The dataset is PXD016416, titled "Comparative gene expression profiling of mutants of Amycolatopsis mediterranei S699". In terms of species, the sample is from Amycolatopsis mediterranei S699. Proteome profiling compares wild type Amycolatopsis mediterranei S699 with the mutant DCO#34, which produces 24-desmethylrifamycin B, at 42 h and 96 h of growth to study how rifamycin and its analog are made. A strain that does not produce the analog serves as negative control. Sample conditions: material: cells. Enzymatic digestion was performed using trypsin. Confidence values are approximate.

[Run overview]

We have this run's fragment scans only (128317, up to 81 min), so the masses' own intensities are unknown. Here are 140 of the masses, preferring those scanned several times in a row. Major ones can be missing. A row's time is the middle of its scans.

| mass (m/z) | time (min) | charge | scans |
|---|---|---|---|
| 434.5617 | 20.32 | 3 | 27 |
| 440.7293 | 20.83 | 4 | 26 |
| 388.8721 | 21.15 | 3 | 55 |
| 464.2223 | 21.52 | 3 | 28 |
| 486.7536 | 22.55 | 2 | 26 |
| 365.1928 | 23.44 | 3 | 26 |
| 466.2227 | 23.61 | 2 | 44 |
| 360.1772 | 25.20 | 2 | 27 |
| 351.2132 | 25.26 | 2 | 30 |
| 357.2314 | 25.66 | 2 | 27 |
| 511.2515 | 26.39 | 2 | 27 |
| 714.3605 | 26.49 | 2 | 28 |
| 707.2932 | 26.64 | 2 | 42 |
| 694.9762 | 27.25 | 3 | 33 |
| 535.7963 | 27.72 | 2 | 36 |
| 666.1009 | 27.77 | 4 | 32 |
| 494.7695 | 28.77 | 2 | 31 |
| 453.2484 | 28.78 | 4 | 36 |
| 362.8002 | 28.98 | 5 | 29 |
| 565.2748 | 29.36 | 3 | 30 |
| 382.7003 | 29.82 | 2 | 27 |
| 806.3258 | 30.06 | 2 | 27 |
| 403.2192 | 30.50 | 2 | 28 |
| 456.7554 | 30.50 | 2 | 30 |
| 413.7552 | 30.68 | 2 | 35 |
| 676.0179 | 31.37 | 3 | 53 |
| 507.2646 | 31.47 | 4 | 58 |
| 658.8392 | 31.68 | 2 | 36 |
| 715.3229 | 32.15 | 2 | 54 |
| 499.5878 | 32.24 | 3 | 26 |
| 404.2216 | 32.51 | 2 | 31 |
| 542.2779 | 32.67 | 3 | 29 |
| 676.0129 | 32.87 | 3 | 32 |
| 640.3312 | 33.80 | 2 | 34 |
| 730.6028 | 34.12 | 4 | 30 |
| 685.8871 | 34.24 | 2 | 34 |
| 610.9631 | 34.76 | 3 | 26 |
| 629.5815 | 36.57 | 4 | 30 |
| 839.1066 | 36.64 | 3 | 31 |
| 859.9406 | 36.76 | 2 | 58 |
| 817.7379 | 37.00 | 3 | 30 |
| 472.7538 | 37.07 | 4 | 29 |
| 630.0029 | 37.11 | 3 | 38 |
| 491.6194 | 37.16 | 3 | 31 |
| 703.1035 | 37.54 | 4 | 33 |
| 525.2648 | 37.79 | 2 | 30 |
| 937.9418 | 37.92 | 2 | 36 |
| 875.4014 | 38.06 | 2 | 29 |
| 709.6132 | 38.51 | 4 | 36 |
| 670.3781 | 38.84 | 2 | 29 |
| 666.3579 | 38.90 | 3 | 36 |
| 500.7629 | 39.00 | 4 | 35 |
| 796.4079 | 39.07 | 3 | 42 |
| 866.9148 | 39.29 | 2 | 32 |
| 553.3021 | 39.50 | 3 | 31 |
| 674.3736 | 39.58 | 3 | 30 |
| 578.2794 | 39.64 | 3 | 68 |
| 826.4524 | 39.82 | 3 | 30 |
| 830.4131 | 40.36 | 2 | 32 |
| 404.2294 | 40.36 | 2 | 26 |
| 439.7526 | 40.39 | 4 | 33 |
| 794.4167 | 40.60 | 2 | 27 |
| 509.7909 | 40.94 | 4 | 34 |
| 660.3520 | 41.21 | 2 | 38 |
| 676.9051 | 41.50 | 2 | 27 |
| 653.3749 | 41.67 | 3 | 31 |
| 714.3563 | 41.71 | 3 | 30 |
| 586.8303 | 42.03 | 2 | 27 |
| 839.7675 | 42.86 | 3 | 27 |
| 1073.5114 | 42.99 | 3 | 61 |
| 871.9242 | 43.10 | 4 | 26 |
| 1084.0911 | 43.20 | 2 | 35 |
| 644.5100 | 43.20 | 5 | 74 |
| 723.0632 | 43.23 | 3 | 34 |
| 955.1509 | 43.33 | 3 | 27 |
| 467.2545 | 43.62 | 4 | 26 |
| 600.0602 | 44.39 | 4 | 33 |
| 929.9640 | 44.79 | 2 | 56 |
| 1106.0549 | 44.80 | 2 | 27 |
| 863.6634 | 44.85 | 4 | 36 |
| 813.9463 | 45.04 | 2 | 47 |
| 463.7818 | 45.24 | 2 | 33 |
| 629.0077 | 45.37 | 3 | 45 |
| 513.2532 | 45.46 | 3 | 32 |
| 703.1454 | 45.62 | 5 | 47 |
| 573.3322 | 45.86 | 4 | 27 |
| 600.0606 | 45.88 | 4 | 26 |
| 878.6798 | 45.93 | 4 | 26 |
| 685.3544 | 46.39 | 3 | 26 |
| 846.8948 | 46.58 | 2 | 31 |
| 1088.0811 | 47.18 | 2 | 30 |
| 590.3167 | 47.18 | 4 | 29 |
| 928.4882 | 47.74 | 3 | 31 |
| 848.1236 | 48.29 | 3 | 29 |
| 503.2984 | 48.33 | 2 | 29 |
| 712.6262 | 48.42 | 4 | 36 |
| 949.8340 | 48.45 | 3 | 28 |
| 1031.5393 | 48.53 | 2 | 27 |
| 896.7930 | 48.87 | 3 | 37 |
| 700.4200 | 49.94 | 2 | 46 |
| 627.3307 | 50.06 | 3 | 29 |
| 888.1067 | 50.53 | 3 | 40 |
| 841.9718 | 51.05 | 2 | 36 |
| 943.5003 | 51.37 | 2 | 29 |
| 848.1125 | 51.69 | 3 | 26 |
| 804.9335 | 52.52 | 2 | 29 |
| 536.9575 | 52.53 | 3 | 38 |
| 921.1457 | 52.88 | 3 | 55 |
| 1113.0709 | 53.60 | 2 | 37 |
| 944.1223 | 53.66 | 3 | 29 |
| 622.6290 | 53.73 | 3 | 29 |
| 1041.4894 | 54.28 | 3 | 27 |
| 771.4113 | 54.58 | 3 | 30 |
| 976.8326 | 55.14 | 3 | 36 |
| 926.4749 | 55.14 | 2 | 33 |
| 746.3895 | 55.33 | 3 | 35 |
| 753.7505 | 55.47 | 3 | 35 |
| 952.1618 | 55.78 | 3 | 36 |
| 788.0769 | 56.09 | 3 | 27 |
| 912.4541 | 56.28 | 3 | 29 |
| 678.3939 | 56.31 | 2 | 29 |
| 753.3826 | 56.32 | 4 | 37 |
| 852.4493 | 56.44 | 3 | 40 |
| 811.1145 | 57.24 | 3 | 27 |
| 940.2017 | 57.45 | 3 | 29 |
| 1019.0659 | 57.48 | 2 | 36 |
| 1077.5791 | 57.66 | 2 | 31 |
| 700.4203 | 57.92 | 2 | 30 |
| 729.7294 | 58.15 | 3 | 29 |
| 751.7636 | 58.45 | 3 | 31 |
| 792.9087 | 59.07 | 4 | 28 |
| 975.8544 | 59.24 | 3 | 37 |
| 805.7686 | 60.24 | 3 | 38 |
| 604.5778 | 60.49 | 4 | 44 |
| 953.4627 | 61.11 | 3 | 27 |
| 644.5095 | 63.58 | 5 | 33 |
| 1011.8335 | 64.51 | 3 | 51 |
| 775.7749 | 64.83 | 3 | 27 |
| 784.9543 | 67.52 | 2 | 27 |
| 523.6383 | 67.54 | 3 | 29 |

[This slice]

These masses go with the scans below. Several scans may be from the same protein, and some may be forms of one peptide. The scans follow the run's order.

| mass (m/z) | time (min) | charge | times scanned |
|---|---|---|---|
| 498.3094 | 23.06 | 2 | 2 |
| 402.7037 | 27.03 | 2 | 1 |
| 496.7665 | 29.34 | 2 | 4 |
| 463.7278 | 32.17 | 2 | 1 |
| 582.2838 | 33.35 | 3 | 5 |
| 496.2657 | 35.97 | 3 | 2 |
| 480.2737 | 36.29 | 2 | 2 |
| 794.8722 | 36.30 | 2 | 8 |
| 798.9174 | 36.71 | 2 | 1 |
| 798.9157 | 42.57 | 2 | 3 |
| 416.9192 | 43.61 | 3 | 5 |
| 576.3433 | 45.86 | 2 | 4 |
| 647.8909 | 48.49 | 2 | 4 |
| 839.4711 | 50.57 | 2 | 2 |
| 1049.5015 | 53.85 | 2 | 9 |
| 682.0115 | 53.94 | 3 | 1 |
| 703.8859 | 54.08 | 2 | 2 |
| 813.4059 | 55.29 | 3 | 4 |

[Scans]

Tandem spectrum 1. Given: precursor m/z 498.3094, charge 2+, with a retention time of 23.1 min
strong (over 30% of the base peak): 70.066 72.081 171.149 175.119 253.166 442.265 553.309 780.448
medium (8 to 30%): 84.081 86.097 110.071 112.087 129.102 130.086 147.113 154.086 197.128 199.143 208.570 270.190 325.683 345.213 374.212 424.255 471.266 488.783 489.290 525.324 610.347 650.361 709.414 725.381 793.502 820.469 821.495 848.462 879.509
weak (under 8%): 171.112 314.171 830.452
Proposed peptide: VVAVRPAQR
Confidence in the match: high, 95%
From: N-acetyltransferase domain-containing protein (RAM_02990, A0A9R0U622)
Ion assignments:
70.066 imm. P
72.081 imm. V
112.087 imm. R-NH3
171.149 a2
175.119 y1
199.143 b2
374.212 y3
471.266 y4
709.414 y6-NH3
780.448 y7-NH3
793.502 a8
821.495 b8
879.509 y8-NH3
Probably mixed in: LRPGEPPTK/2 at m/z 497.79, with y1 147.113, b2 270.190, y3 345.213, y4 442.265, b5 553.309, b6 650.361, y7 725.381, b8 848.462

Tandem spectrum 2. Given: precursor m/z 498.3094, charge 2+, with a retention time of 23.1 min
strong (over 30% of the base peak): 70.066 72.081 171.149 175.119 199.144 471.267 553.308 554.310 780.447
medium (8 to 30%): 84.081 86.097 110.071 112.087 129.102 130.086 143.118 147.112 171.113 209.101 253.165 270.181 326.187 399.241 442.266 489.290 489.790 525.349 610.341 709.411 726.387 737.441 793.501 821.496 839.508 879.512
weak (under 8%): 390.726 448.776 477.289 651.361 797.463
The same precursor as scan 1 and at about the same time. The peaks in common include scan 1's b2, b8, y1 and y4.
Proposed peptide: VVAVRPAQR
Confidence in the match: very high, 99%
From: N-acetyltransferase domain-containing protein (RAM_02990, A0A9R0U622)
Ion assignments:
70.066 imm. P
72.081 imm. V
112.087 imm. R-NH3
143.118 int VA-CO
171.113 int VA
171.149 a2
175.119 y1
199.144 b2
270.181 b3
390.726 y7-NH3²⁺
399.241 y7²⁺
448.776 y8²⁺
471.267 y4
489.790 parent-NH3²⁺
525.349 b5
610.341 y5-NH3
709.411 y6-NH3
780.447 y7-NH3
793.501 a8
821.496 b8
879.512 y8-NH3

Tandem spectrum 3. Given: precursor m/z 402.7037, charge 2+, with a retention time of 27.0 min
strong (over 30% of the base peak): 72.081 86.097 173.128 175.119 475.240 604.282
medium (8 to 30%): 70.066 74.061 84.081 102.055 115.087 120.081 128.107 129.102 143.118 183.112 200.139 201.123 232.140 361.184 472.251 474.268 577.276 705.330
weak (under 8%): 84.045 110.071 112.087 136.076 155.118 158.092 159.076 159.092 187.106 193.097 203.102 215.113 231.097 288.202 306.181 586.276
Proposed peptide: VTEGWGR
Confidence in the match: very high, 99%
From: Glyoxalase/bleomycin resistance protein/dioxygenase (RAM_10035, A0A9R0NTT7)
Ion assignments:
72.081 imm. V
74.061 imm. T
84.045 imm. E-H2O
102.055 imm. E
112.087 imm. R-NH3
158.092 y1-NH3
159.092 imm. W
173.128 a2
175.119 y1
183.112 b2-H2O
201.123 b2
203.102 int TE-CO
215.113 y2-NH3
231.097 int TE
232.140 y2
475.240 y4
586.276 y5-H2O
604.282 y5
705.330 y6

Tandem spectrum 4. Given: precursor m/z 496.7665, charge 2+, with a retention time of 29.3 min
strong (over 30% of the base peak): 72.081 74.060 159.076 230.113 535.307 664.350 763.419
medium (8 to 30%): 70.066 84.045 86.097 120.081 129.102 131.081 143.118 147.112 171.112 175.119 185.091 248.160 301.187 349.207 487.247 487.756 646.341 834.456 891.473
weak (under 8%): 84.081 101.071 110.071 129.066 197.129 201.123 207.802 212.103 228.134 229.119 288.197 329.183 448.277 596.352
Proposed peptide: TGAVESVTTK
Confidence in the match: very high, 99%
From: Uncharacterized protein (RAM_01180, A0A9R0NQH5)
Ion assignments:
72.081 imm. V
74.060 a1
84.045 imm. E-H2O
84.081 imm. K-NH3
101.071 int GA-CO
129.066 int GA
129.102 y1-H2O
131.081 a2
143.118 int AV-CO
147.112 y1
159.076 b2
171.112 int AV
201.123 int VT
212.103 b3-H2O
228.134 int GAV
229.119 int VE
230.113 b3
248.160 y2
301.187 a4
329.183 b4
349.207 y3
448.277 y4
487.756 parent-H2O²⁺
535.307 y5
646.341 y6-H2O
664.350 y6
763.419 y7
834.456 y8
891.473 y9

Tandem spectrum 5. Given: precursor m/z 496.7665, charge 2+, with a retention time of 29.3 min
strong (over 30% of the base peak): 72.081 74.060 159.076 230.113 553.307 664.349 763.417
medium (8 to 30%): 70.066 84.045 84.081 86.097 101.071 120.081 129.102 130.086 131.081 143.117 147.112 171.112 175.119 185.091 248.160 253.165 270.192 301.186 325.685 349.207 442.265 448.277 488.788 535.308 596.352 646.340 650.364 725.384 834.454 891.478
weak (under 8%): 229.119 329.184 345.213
The same precursor as scan 4 and at about the same time. Recurring here: that scan's y2, y3, y4, y5, y6, y7, y8 and y9.
Proposed peptide: TGAVESVTTK
Confidence in the match: very high, 99%
From: Uncharacterized protein (RAM_01180, A0A9R0NQH5)
Ion assignments:
72.081 imm. V
74.060 a1
84.045 imm. E-H2O
84.081 imm. K-NH3
129.102 y1-H2O
130.086 y1-NH3
131.081 a2
143.117 int AV-CO
147.112 y1
159.076 b2
171.112 int AV
229.119 int VE
230.113 b3
248.160 y2
301.186 a4
329.184 b4
349.207 y3
448.277 y4
535.308 y5
646.340 y6-H2O
664.349 y6
763.417 y7
834.454 y8
891.478 y9

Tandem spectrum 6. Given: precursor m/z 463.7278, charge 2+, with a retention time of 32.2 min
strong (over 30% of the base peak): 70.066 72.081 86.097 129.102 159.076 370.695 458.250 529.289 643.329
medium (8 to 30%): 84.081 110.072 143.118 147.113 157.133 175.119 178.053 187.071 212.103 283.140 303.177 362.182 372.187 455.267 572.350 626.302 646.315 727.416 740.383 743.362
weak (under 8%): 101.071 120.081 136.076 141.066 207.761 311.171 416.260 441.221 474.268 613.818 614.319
Proposed peptide: DAPNAPWR
Confidence in the match: very high, 99%
From: N-acetyltransferase domain-containing protein (RAM_02990, A0A9R0U622)
Ion assignments:
70.066 imm. P
159.076 a2
175.119 y1
187.071 b2
212.103 int PN
283.140 int APN
362.182 y6-NH3²⁺
370.695 y6²⁺
441.221 y3-NH3
458.250 y3
529.289 y4
626.302 y5-NH3
643.329 y5
740.383 y6

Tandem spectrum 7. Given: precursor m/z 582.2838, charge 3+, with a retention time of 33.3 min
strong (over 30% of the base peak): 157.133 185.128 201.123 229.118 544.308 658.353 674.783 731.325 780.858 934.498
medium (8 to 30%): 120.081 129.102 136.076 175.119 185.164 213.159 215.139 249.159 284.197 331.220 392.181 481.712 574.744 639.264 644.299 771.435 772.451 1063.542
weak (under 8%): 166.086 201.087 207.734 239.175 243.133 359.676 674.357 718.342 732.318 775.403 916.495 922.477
Proposed peptide: ALVIAEADEDEEERR
Confidence in the match: very high, 99%
From: DUF1841 family protein (RAM_00900, A0A9R0NQC0)
Ion assignments:
157.133 a2
175.119 y1
185.128 b2
185.164 int LV-CO
201.087 int AE
213.159 int LV
284.197 b3
331.220 y2
359.676 y5²⁺
481.712 y7²⁺
574.744 y9²⁺
639.264 y10²⁺
674.783 y11²⁺
718.342 y5
731.325 y12²⁺
780.858 y13²⁺
Probably mixed in: VEYLNPGGSVK/2 at m/z 581.81, with b2 229.118, b3 392.181, y6 544.308, y7 658.353, y8 771.435, y9 934.498, y10 1063.542

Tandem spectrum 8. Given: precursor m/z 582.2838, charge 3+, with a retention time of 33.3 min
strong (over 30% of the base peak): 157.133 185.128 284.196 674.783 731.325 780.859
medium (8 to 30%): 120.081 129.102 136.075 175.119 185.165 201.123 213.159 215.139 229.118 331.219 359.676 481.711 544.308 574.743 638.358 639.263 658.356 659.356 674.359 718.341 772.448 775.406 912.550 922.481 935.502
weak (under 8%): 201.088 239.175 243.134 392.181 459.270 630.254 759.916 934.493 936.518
Same precursor as scan 7 and at about the same time. The peaks in common include scan 7's y5, y5²⁺, y7²⁺, y9²⁺, y10²⁺, y11²⁺, y12²⁺ and y13²⁺.
Proposed peptide: ALVIAEADEDEEERR
Confidence in the match: very high, 99%
From: DUF1841 family protein (RAM_00900, A0A9R0NQC0)
Ion assignments:
157.133 a2
175.119 y1
185.128 b2
185.165 int LV-CO
201.088 int AE
213.159 int LV
284.196 b3
331.219 y2
359.676 y5²⁺
481.711 y7²⁺
574.743 y9²⁺
630.254 y10-H2O²⁺
639.263 y10²⁺
674.783 y11²⁺
718.341 y5
731.325 y12²⁺
780.859 y13²⁺

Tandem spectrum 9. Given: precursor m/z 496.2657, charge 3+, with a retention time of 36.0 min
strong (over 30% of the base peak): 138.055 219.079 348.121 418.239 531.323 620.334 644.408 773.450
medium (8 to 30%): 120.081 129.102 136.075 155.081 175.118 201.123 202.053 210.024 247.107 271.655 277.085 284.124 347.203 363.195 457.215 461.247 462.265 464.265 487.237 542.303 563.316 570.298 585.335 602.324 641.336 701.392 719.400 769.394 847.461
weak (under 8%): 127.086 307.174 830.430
Proposed peptide: none found

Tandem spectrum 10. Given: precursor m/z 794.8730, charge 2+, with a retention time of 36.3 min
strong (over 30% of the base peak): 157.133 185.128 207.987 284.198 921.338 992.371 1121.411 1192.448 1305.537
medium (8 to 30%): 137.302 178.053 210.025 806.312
Proposed peptide: ALVIAEADEDEEER
Confidence in the match: very high, 99%
From: DUF1841 family protein (RAM_00900, A0A9R0NQC0)
Ion assignments:
157.133 a2
185.128 b2
284.198 b3
806.312 y6
921.338 y7
992.371 y8
1121.411 y9
1192.448 y10
1305.537 y11

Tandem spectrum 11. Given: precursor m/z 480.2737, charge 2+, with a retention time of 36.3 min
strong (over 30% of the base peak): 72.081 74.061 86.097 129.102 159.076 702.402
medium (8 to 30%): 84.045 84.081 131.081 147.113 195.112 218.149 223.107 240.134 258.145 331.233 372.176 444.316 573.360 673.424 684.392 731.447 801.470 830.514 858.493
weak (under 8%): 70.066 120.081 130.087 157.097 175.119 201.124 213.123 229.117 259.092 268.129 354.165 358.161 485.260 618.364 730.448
Proposed peptide: TGVEEILAK
Confidence in the match: very high, 99%
From: N-acetyltransferase domain-containing protein (RAM_02990, A0A9R0U622)
Ion assignments:
72.081 imm. V
74.061 a1
84.045 imm. E-H2O
84.081 imm. K-NH3
86.097 imm. L/I
129.102 y1-H2O
130.087 y1-NH3
131.081 a2
147.113 y1
157.097 int GV
159.076 b2
201.124 y2-NH3
218.149 y2
229.117 int VE
240.134 b3-H2O
258.145 b3
259.092 int EE
331.233 y3
354.165 int EEI-H2O
358.161 int VEE
372.176 int EEI
444.316 y4
485.260 int EEIL
573.360 y5
684.392 y6-H2O
702.402 y6
801.470 y7
858.493 y8

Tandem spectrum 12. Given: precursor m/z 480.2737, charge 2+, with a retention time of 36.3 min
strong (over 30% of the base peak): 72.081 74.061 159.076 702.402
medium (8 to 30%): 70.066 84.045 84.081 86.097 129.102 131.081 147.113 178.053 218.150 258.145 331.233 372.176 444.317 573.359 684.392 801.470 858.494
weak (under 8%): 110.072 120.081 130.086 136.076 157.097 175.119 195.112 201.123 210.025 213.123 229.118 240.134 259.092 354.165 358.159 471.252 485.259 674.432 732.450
The same precursor as scan 11 and at about the same time. Recurring here: scan 11's y1, y2, y3, y4, y5, y6, y7 and y8.
Proposed peptide: TGVEEILAK
Confidence in the match: very high, 99%
From: N-acetyltransferase domain-containing protein (RAM_02990, A0A9R0U622)
Ion assignments:
72.081 imm. V
74.061 a1
84.045 imm. E-H2O
84.081 imm. K-NH3
86.097 imm. L/I
129.102 y1-H2O
130.086 y1-NH3
131.081 a2
147.113 y1
157.097 int GV
159.076 b2
201.123 y2-NH3
218.150 y2
229.118 int VE
240.134 b3-H2O
258.145 b3
259.092 int EE
331.233 y3
354.165 int EEI-H2O
358.159 int VEE
372.176 int EEI
444.317 y4
485.259 int EEIL
573.359 y5
684.392 y6-H2O
702.402 y6
801.470 y7
858.494 y8

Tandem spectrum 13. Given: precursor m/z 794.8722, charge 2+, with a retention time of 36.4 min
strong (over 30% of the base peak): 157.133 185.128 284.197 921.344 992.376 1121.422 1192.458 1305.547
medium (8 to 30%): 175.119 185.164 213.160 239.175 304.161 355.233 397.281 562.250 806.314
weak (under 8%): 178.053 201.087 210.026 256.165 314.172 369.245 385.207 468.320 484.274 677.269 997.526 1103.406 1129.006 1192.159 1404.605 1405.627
Same precursor as scan 10 and at about the same time. Recurring here: that scan's b2, b3, y6, y7, y8, y9, y10 and y11.
Proposed peptide: ALVIAEADEDEEER
Confidence in the match: very high, 99%
From: DUF1841 family protein (RAM_00900, A0A9R0NQC0)
Ion assignments:
157.133 a2
175.119 y1
185.128 b2
185.164 int LV-CO
201.087 int AE
213.160 int LV
284.197 b3
304.161 y2
314.172 int IAE
385.207 int IAEA
397.281 b4
468.320 b5
562.250 y4
677.269 y5
806.314 y6
921.344 y7
992.376 y8
1103.406 y9-H2O
1121.422 y9
1192.458 y10
1305.547 y11
1404.605 y12

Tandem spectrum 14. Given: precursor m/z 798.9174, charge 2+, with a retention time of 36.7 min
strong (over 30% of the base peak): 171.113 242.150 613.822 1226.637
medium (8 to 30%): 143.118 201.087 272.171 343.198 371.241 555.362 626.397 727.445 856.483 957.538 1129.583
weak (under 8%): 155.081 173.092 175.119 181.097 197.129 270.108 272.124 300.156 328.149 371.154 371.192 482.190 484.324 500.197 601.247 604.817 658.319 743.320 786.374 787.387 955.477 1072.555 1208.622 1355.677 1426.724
Proposed peptide: AVAEPGDTETAAIVPR
Confidence in the match: very high, 99%
From: N-acetyltransferase domain-containing protein (RAM_02990, A0A9R0U622)
Ion assignments:
143.118 a2
155.081 int PG
171.113 b2
173.092 int TA
175.119 y1
197.129 int VP
201.087 int AE
242.150 b3
270.108 int PGD
272.171 y2
300.156 int VAE
343.198 a4
371.154 int PGDT
371.192 b4
371.241 y3
484.324 y4
500.197 int PGDTE
555.362 y5
601.247 int PGDTET
604.817 y12-H2O²⁺
613.822 y12²⁺
626.397 y6
727.445 y7
856.483 y8
957.538 y9
1072.555 y10
1129.583 y11
1208.622 y12-H2O
1226.637 y12
1355.677 y13
1426.724 y14

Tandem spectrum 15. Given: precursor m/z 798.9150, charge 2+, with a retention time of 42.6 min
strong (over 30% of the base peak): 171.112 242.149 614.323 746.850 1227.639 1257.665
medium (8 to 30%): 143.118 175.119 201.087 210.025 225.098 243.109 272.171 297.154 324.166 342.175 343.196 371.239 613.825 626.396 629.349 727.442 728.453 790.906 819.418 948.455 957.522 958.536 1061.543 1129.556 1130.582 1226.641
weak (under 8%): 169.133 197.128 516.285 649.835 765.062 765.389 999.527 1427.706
Same precursor as scan 14, but 6 min later. Recurring here: that scan's b3, y1, y2, y3, y6, y7, y12 and y12²⁺.
Proposed peptide: AVAEPGDTETAAIVPR
Confidence in the match: very high, 99%
From: N-acetyltransferase domain-containing protein (RAM_02990, A0A9R0U622)
Ion assignments:
143.118 a2
171.112 b2
175.119 y1
242.149 b3
272.171 y2
371.239 y3
613.825 y12²⁺
626.396 y6
727.442 y7
1226.641 y12

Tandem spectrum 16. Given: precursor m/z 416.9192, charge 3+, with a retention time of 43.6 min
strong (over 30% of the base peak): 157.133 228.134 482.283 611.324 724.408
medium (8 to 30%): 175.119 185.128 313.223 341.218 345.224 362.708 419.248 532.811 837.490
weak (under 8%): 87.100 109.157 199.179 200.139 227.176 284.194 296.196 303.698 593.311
Proposed peptide: AIGGLLLEHGLR
Confidence in the match: very high, 99%
From: DUF1841 family protein (RAM_00900, A0A9R0NQC0)
Ion assignments:
157.133 a2
175.119 y1
185.128 b2
199.179 int LL-CO
227.176 int LL
228.134 int IGG
284.194 int GLL
341.218 int IGGL
345.224 y3
362.708 y6²⁺
419.248 y7²⁺
482.283 y4
532.811 y10²⁺
593.311 y5-H2O
611.324 y5
724.408 y6
837.490 y7

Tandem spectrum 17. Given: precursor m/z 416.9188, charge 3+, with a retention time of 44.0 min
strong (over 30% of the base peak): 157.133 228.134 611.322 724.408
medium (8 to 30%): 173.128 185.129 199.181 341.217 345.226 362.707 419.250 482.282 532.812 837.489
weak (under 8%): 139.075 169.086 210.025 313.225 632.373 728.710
Same precursor as scan 16 and at about the same time. Recurring here: that scan's y3, y4, y5, y6, y6²⁺, y7, y7²⁺ and y10²⁺.
Proposed peptide: AIGGLLLEHGLR
Confidence in the match: very high, 99%
From: DUF1841 family protein (RAM_00900, A0A9R0NQC0)
Ion assignments:
157.133 a2
185.129 b2
228.134 int IGG
341.217 int IGGL
345.226 y3
362.707 y6²⁺
419.250 y7²⁺
482.282 y4
532.812 y10²⁺
611.322 y5
724.408 y6
837.489 y7

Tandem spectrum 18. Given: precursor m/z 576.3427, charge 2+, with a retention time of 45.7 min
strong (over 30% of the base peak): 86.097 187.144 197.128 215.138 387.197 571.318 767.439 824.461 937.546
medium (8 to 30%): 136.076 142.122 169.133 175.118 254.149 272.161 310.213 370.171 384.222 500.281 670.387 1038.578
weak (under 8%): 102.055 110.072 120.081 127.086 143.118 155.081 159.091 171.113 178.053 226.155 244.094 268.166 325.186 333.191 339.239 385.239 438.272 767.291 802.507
Proposed peptide: ITLGPVAIPDR
Confidence in the match: very high, 99%
From: Glyoxalase/bleomycin resistance protein/dioxygenase (RAM_10035, A0A9R0NTT7)
Ion assignments:
86.097 imm. L/I
127.086 int GP-CO
143.118 int LG-CO
155.081 int GP
171.113 int LG
175.118 y1
187.144 a2
197.128 b2-H2O
215.138 b2
254.149 int GPV
268.166 int LGP
272.161 int TLG
310.213 b3-H2O
325.186 int GPVA
370.171 y3-NH3
384.222 y7²⁺
385.239 b4
387.197 y3
500.281 y4
571.318 y5
670.387 y6
767.439 y7
824.461 y8
937.546 y9

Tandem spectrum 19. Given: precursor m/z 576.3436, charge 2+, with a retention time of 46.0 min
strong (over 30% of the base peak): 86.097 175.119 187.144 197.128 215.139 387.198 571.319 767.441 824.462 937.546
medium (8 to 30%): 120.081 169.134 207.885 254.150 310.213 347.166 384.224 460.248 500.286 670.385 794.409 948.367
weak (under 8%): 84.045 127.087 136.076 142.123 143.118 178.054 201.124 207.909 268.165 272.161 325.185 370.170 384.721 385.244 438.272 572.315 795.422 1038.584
Same precursor as scan 18 and at about the same time. Recurring here: scan 18's y3, y4, y5, y6, y7, y7²⁺, y8 and y9.
Proposed peptide: ITLGPVAIPDR
Confidence in the match: very high, 99%
From: Glyoxalase/bleomycin resistance protein/dioxygenase (RAM_10035, A0A9R0NTT7)
Ion assignments:
86.097 imm. L/I
175.119 y1
187.144 a2
197.128 b2-H2O
215.139 b2
254.150 int GPV
268.165 int LGP
272.161 int TLG
310.213 b3-H2O
325.185 int GPVA
370.170 y3-NH3
384.224 y7²⁺
385.244 b4
387.198 y3
500.286 y4
571.319 y5
670.385 y6
767.441 y7
824.462 y8
937.546 y9
1038.584 y10

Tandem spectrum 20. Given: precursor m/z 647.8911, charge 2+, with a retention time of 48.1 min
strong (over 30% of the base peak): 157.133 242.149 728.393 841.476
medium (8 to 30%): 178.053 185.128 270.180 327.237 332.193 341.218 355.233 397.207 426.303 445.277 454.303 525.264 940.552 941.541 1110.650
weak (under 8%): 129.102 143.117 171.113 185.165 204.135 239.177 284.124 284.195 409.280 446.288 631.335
Proposed peptide: unknown

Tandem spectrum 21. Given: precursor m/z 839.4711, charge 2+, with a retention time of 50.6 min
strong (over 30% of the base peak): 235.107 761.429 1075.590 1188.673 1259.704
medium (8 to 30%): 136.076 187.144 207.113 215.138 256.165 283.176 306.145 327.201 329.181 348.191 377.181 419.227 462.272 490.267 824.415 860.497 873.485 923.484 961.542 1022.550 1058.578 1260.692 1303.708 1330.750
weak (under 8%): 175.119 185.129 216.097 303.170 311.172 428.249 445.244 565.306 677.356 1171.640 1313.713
Proposed peptide: YAIAALNTVPVGGLYR
Confidence in the match: very high, 99%
From: Glyoxalase/bleomycin resistance protein/dioxygenase (RAM_10035, A0A9R0NTT7)
Ion assignments:
136.076 imm. Y
175.119 y1
185.129 int AI
207.113 a2
235.107 b2
256.165 int AIA
311.172 int PVGG
327.201 int AIAA
348.191 b3
419.227 b4
462.272 a5
490.267 b5
565.306 y5
761.429 y7
860.497 y8
961.542 y9
1075.590 y10
1171.640 y11-NH3
1188.673 y11
1259.704 y12
1313.713 y13-NH3
1330.750 y13
Probably mixed in: NTLVVQEFPGKPAYVPVPYLER/3 at m/z 839.46, with b2 216.097, b3 329.181, b4 428.249, y5 677.356, y7 873.485, y11 1303.708

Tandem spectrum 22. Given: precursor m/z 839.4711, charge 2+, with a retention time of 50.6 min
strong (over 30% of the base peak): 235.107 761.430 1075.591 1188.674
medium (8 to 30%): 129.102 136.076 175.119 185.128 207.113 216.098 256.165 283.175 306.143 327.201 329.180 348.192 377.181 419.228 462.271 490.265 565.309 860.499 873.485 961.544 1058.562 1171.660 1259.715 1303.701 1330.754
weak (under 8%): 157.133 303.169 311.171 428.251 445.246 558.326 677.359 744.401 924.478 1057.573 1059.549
Same precursor as scan 21 and at about the same time. Shared peaks include scan 21's y5, y7, y8, y9, y10, y11, y12 and y13.
Proposed peptide: YAIAALNTVPVGGLYR
Confidence in the match: very high, 99%
From: Glyoxalase/bleomycin resistance protein/dioxygenase (RAM_10035, A0A9R0NTT7)
Ion assignments:
136.076 imm. Y
157.133 int AI-CO
175.119 y1
185.128 int AI
207.113 a2
235.107 b2
256.165 int AIA
311.171 int PVGG
327.201 int AIAA
348.192 b3
419.228 b4
462.271 a5
490.265 b5
565.309 y5
744.401 y7-NH3
761.430 y7
860.499 y8
961.544 y9
1057.573 y10-H2O
1058.562 y10-NH3
1075.591 y10
1188.674 y11
1259.715 y12
1330.754 y13
Probably mixed in: NTLVVQEFPGKPAYVPVPYLER/3 at m/z 839.46, with b2 216.098, b3 329.180, b4 428.251, y5 677.359, y7 873.485, y11 1303.701

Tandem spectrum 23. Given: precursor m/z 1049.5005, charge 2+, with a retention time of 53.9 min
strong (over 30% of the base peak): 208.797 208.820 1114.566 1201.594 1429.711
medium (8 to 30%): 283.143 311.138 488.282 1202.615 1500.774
Proposed peptide: YFADTADLSPTELADALER
Confidence in the match: high, 90%
From: DUF1841 family protein (RAM_00900, A0A9R0NQC0)
Ion assignments:
283.143 a2
311.138 b2
488.282 y4
1114.566 y10
1201.594 y11
1429.711 y13

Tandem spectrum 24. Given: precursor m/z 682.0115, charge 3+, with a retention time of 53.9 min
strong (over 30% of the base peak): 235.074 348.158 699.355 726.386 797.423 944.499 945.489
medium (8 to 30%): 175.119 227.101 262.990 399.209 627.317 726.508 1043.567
Proposed peptide: M[Oxidation]SILADPEGAVFAVIDHSR
Confidence in the match: very high, 99%
From: Glyoxalase/bleomycin resistance protein/dioxygenase (RAM_10035, A0A9R0NTT7)
Ion assignments:
175.119 y1
227.101 int PE
235.074 b2
348.158 b3
399.209 y3
627.317 y5
699.355 y13²⁺
726.386 y6
797.423 y7
944.499 y8
1043.567 y9

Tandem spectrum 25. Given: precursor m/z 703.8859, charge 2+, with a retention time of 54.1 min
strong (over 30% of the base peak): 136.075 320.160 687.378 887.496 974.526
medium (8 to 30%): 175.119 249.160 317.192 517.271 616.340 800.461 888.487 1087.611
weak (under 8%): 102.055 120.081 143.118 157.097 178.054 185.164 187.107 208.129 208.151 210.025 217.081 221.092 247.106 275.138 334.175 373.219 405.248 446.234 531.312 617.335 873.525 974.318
Proposed peptide: VGYLSSLAVAEAAR
Confidence in the match: very high, 99%
From: N-acetyltransferase domain-containing protein (RAM_02990, A0A9R0U622)
Ion assignments:
102.055 imm. E
136.075 imm. Y
157.097 b2
175.119 y1
221.092 int GY
317.192 y3
320.160 b3
334.175 int GYL
446.234 y4
517.271 y5
616.340 y6
687.378 y7
800.461 y8
887.496 y9
974.526 y10
1087.611 y11

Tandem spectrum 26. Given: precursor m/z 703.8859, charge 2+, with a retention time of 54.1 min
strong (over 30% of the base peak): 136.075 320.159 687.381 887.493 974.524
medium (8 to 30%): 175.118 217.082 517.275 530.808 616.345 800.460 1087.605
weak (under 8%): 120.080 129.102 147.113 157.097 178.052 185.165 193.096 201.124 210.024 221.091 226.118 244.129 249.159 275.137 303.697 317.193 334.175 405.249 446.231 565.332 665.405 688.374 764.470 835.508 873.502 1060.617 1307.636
The same precursor as scan 25 and at about the same time. Recurring here: that scan's y4, y5, y6, y7, y8, y9, y10 and y11.
Proposed peptide: VGYLSSLAVAEAAR
Confidence in the match: very high, 99%
From: N-acetyltransferase domain-containing protein (RAM_02990, A0A9R0U622)
Ion assignments:
129.102 a2
136.075 imm. Y
157.097 b2
175.118 y1
193.096 int GY-CO
201.124 int LS
221.091 int GY
317.193 y3
320.159 b3
334.175 int GYL
446.231 y4
517.275 y5
616.345 y6
687.381 y7
800.460 y8
887.493 y9
974.524 y10
1087.605 y11

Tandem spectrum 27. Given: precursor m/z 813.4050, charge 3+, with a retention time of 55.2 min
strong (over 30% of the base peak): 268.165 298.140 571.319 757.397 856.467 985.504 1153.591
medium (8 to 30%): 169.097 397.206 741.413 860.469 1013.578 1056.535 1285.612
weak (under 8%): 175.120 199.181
Proposed peptide: ATIVDQLWDNEPAEVWPAVER
Confidence in the match: high, 90%
From: DUF1841 family protein (RAM_00900, A0A9R0NQC0)
Ion assignments:
169.097 int PA
175.120 y1
268.165 b3-H2O
298.140 int EPA
397.206 int PAEV
571.319 y5
741.413 b7
757.397 y6
856.467 y7
985.504 y8
1056.535 y9
1153.591 y10
1285.612 b11

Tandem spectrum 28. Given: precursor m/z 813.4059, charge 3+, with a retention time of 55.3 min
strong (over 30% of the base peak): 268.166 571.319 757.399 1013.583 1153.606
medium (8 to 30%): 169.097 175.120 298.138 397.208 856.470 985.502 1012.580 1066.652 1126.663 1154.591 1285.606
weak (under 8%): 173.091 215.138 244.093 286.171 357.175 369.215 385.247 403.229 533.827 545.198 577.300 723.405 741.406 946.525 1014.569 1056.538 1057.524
The same precursor as scan 27 and at about the same time. Recurring here: scan 27's b11, y1, y5, y6, y7, y8, y9 and y10.
Proposed peptide: ATIVDQLWDNEPAEVWPAVER
Confidence in the match: very high, 99%
From: DUF1841 family protein (RAM_00900, A0A9R0NQC0)
Ion assignments:
169.097 int PA
173.091 b2
175.120 y1
215.138 int TI
244.093 int DQ
268.166 b3-H2O
286.171 b3
298.138 int EPA
357.175 int DQL
385.247 b4
397.208 int PAEV
403.229 y3
545.198 int WDNE
571.319 y5
577.300 y10²⁺
723.405 b7-H2O
741.406 b7
757.399 y6
856.470 y7
985.502 y8
1056.538 y9
1153.606 y10
1285.606 b11

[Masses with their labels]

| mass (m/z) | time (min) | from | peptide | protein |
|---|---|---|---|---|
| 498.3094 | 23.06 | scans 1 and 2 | VVAVRPAQR | N-acetyltransferase domain-containing protein (A0A9R0U622) |
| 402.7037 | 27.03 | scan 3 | VTEGWGR | Glyoxalase/bleomycin resistance protein/dioxygenase (A0A9R0NTT7) |
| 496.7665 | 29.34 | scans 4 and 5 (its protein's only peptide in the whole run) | TGAVESVTTK | Uncharacterized protein (A0A9R0NQH5) (rests on one peptide) |
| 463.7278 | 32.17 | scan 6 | DAPNAPWR | N-acetyltransferase domain-containing protein (A0A9R0U622) |
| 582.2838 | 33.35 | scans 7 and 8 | ALVIAEADEDEEERR | DUF1841 family protein (A0A9R0NQC0) |
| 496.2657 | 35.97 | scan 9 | unlabelled | - |
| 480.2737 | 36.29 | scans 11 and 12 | TGVEEILAK | N-acetyltransferase domain-containing protein (A0A9R0U622) |
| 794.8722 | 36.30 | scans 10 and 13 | ALVIAEADEDEEER | DUF1841 family protein (A0A9R0NQC0) |
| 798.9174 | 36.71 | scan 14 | AVAEPGDTETAAIVPR | N-acetyltransferase domain-containing protein (A0A9R0U622) |
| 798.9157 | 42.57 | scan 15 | AVAEPGDTETAAIVPR | N-acetyltransferase domain-containing protein (A0A9R0U622) |
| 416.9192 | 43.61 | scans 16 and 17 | AIGGLLLEHGLR | DUF1841 family protein (A0A9R0NQC0) |
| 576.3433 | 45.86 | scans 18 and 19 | ITLGPVAIPDR | Glyoxalase/bleomycin resistance protein/dioxygenase (A0A9R0NTT7) |
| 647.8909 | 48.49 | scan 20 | unlabelled | - |
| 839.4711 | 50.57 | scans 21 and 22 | YAIAALNTVPVGGLYR | Glyoxalase/bleomycin resistance protein/dioxygenase (A0A9R0NTT7) |
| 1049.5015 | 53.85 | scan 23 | YFADTADLSPTELADALER | DUF1841 family protein (A0A9R0NQC0) |
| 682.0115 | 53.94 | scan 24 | M[Oxidation]SILADPEGAVFAVIDHSR | Glyoxalase/bleomycin resistance protein/dioxygenase (A0A9R0NTT7) |
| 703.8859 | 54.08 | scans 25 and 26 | VGYLSSLAVAEAAR | N-acetyltransferase domain-containing protein (A0A9R0U622) |
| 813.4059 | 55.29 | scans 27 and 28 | ATIVDQLWDNEPAEVWPAVER | DUF1841 family protein (A0A9R0NQC0) |

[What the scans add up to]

- Scans 1, 2, 6, 11, 12, 14, 15, 25 and 26: 5 peptides of N-acetyltransferase domain-containing protein (RAM_02990, A0A9R0U622). These scans cover residues 60-67, 100-115, 136-144, 190-198 and 244-257 of its 315 residues.
- Scans 3, 18, 19, 21, 22 and 24: 4 peptides of Glyoxalase/bleomycin resistance protein/dioxygenase (RAM_10035, A0A9R0NTT7). These scans cover residues 55-70, 102-112 and 247-272 of its 281 residues.
- Scans 7, 8, 10, 13, 16, 17, 23, 27 and 28: 5 peptides of DUF1841 family protein (RAM_00900, A0A9R0NQC0). These scans cover residues 279-290, 373-391, 420-434 and 439-459 of its 502 residues.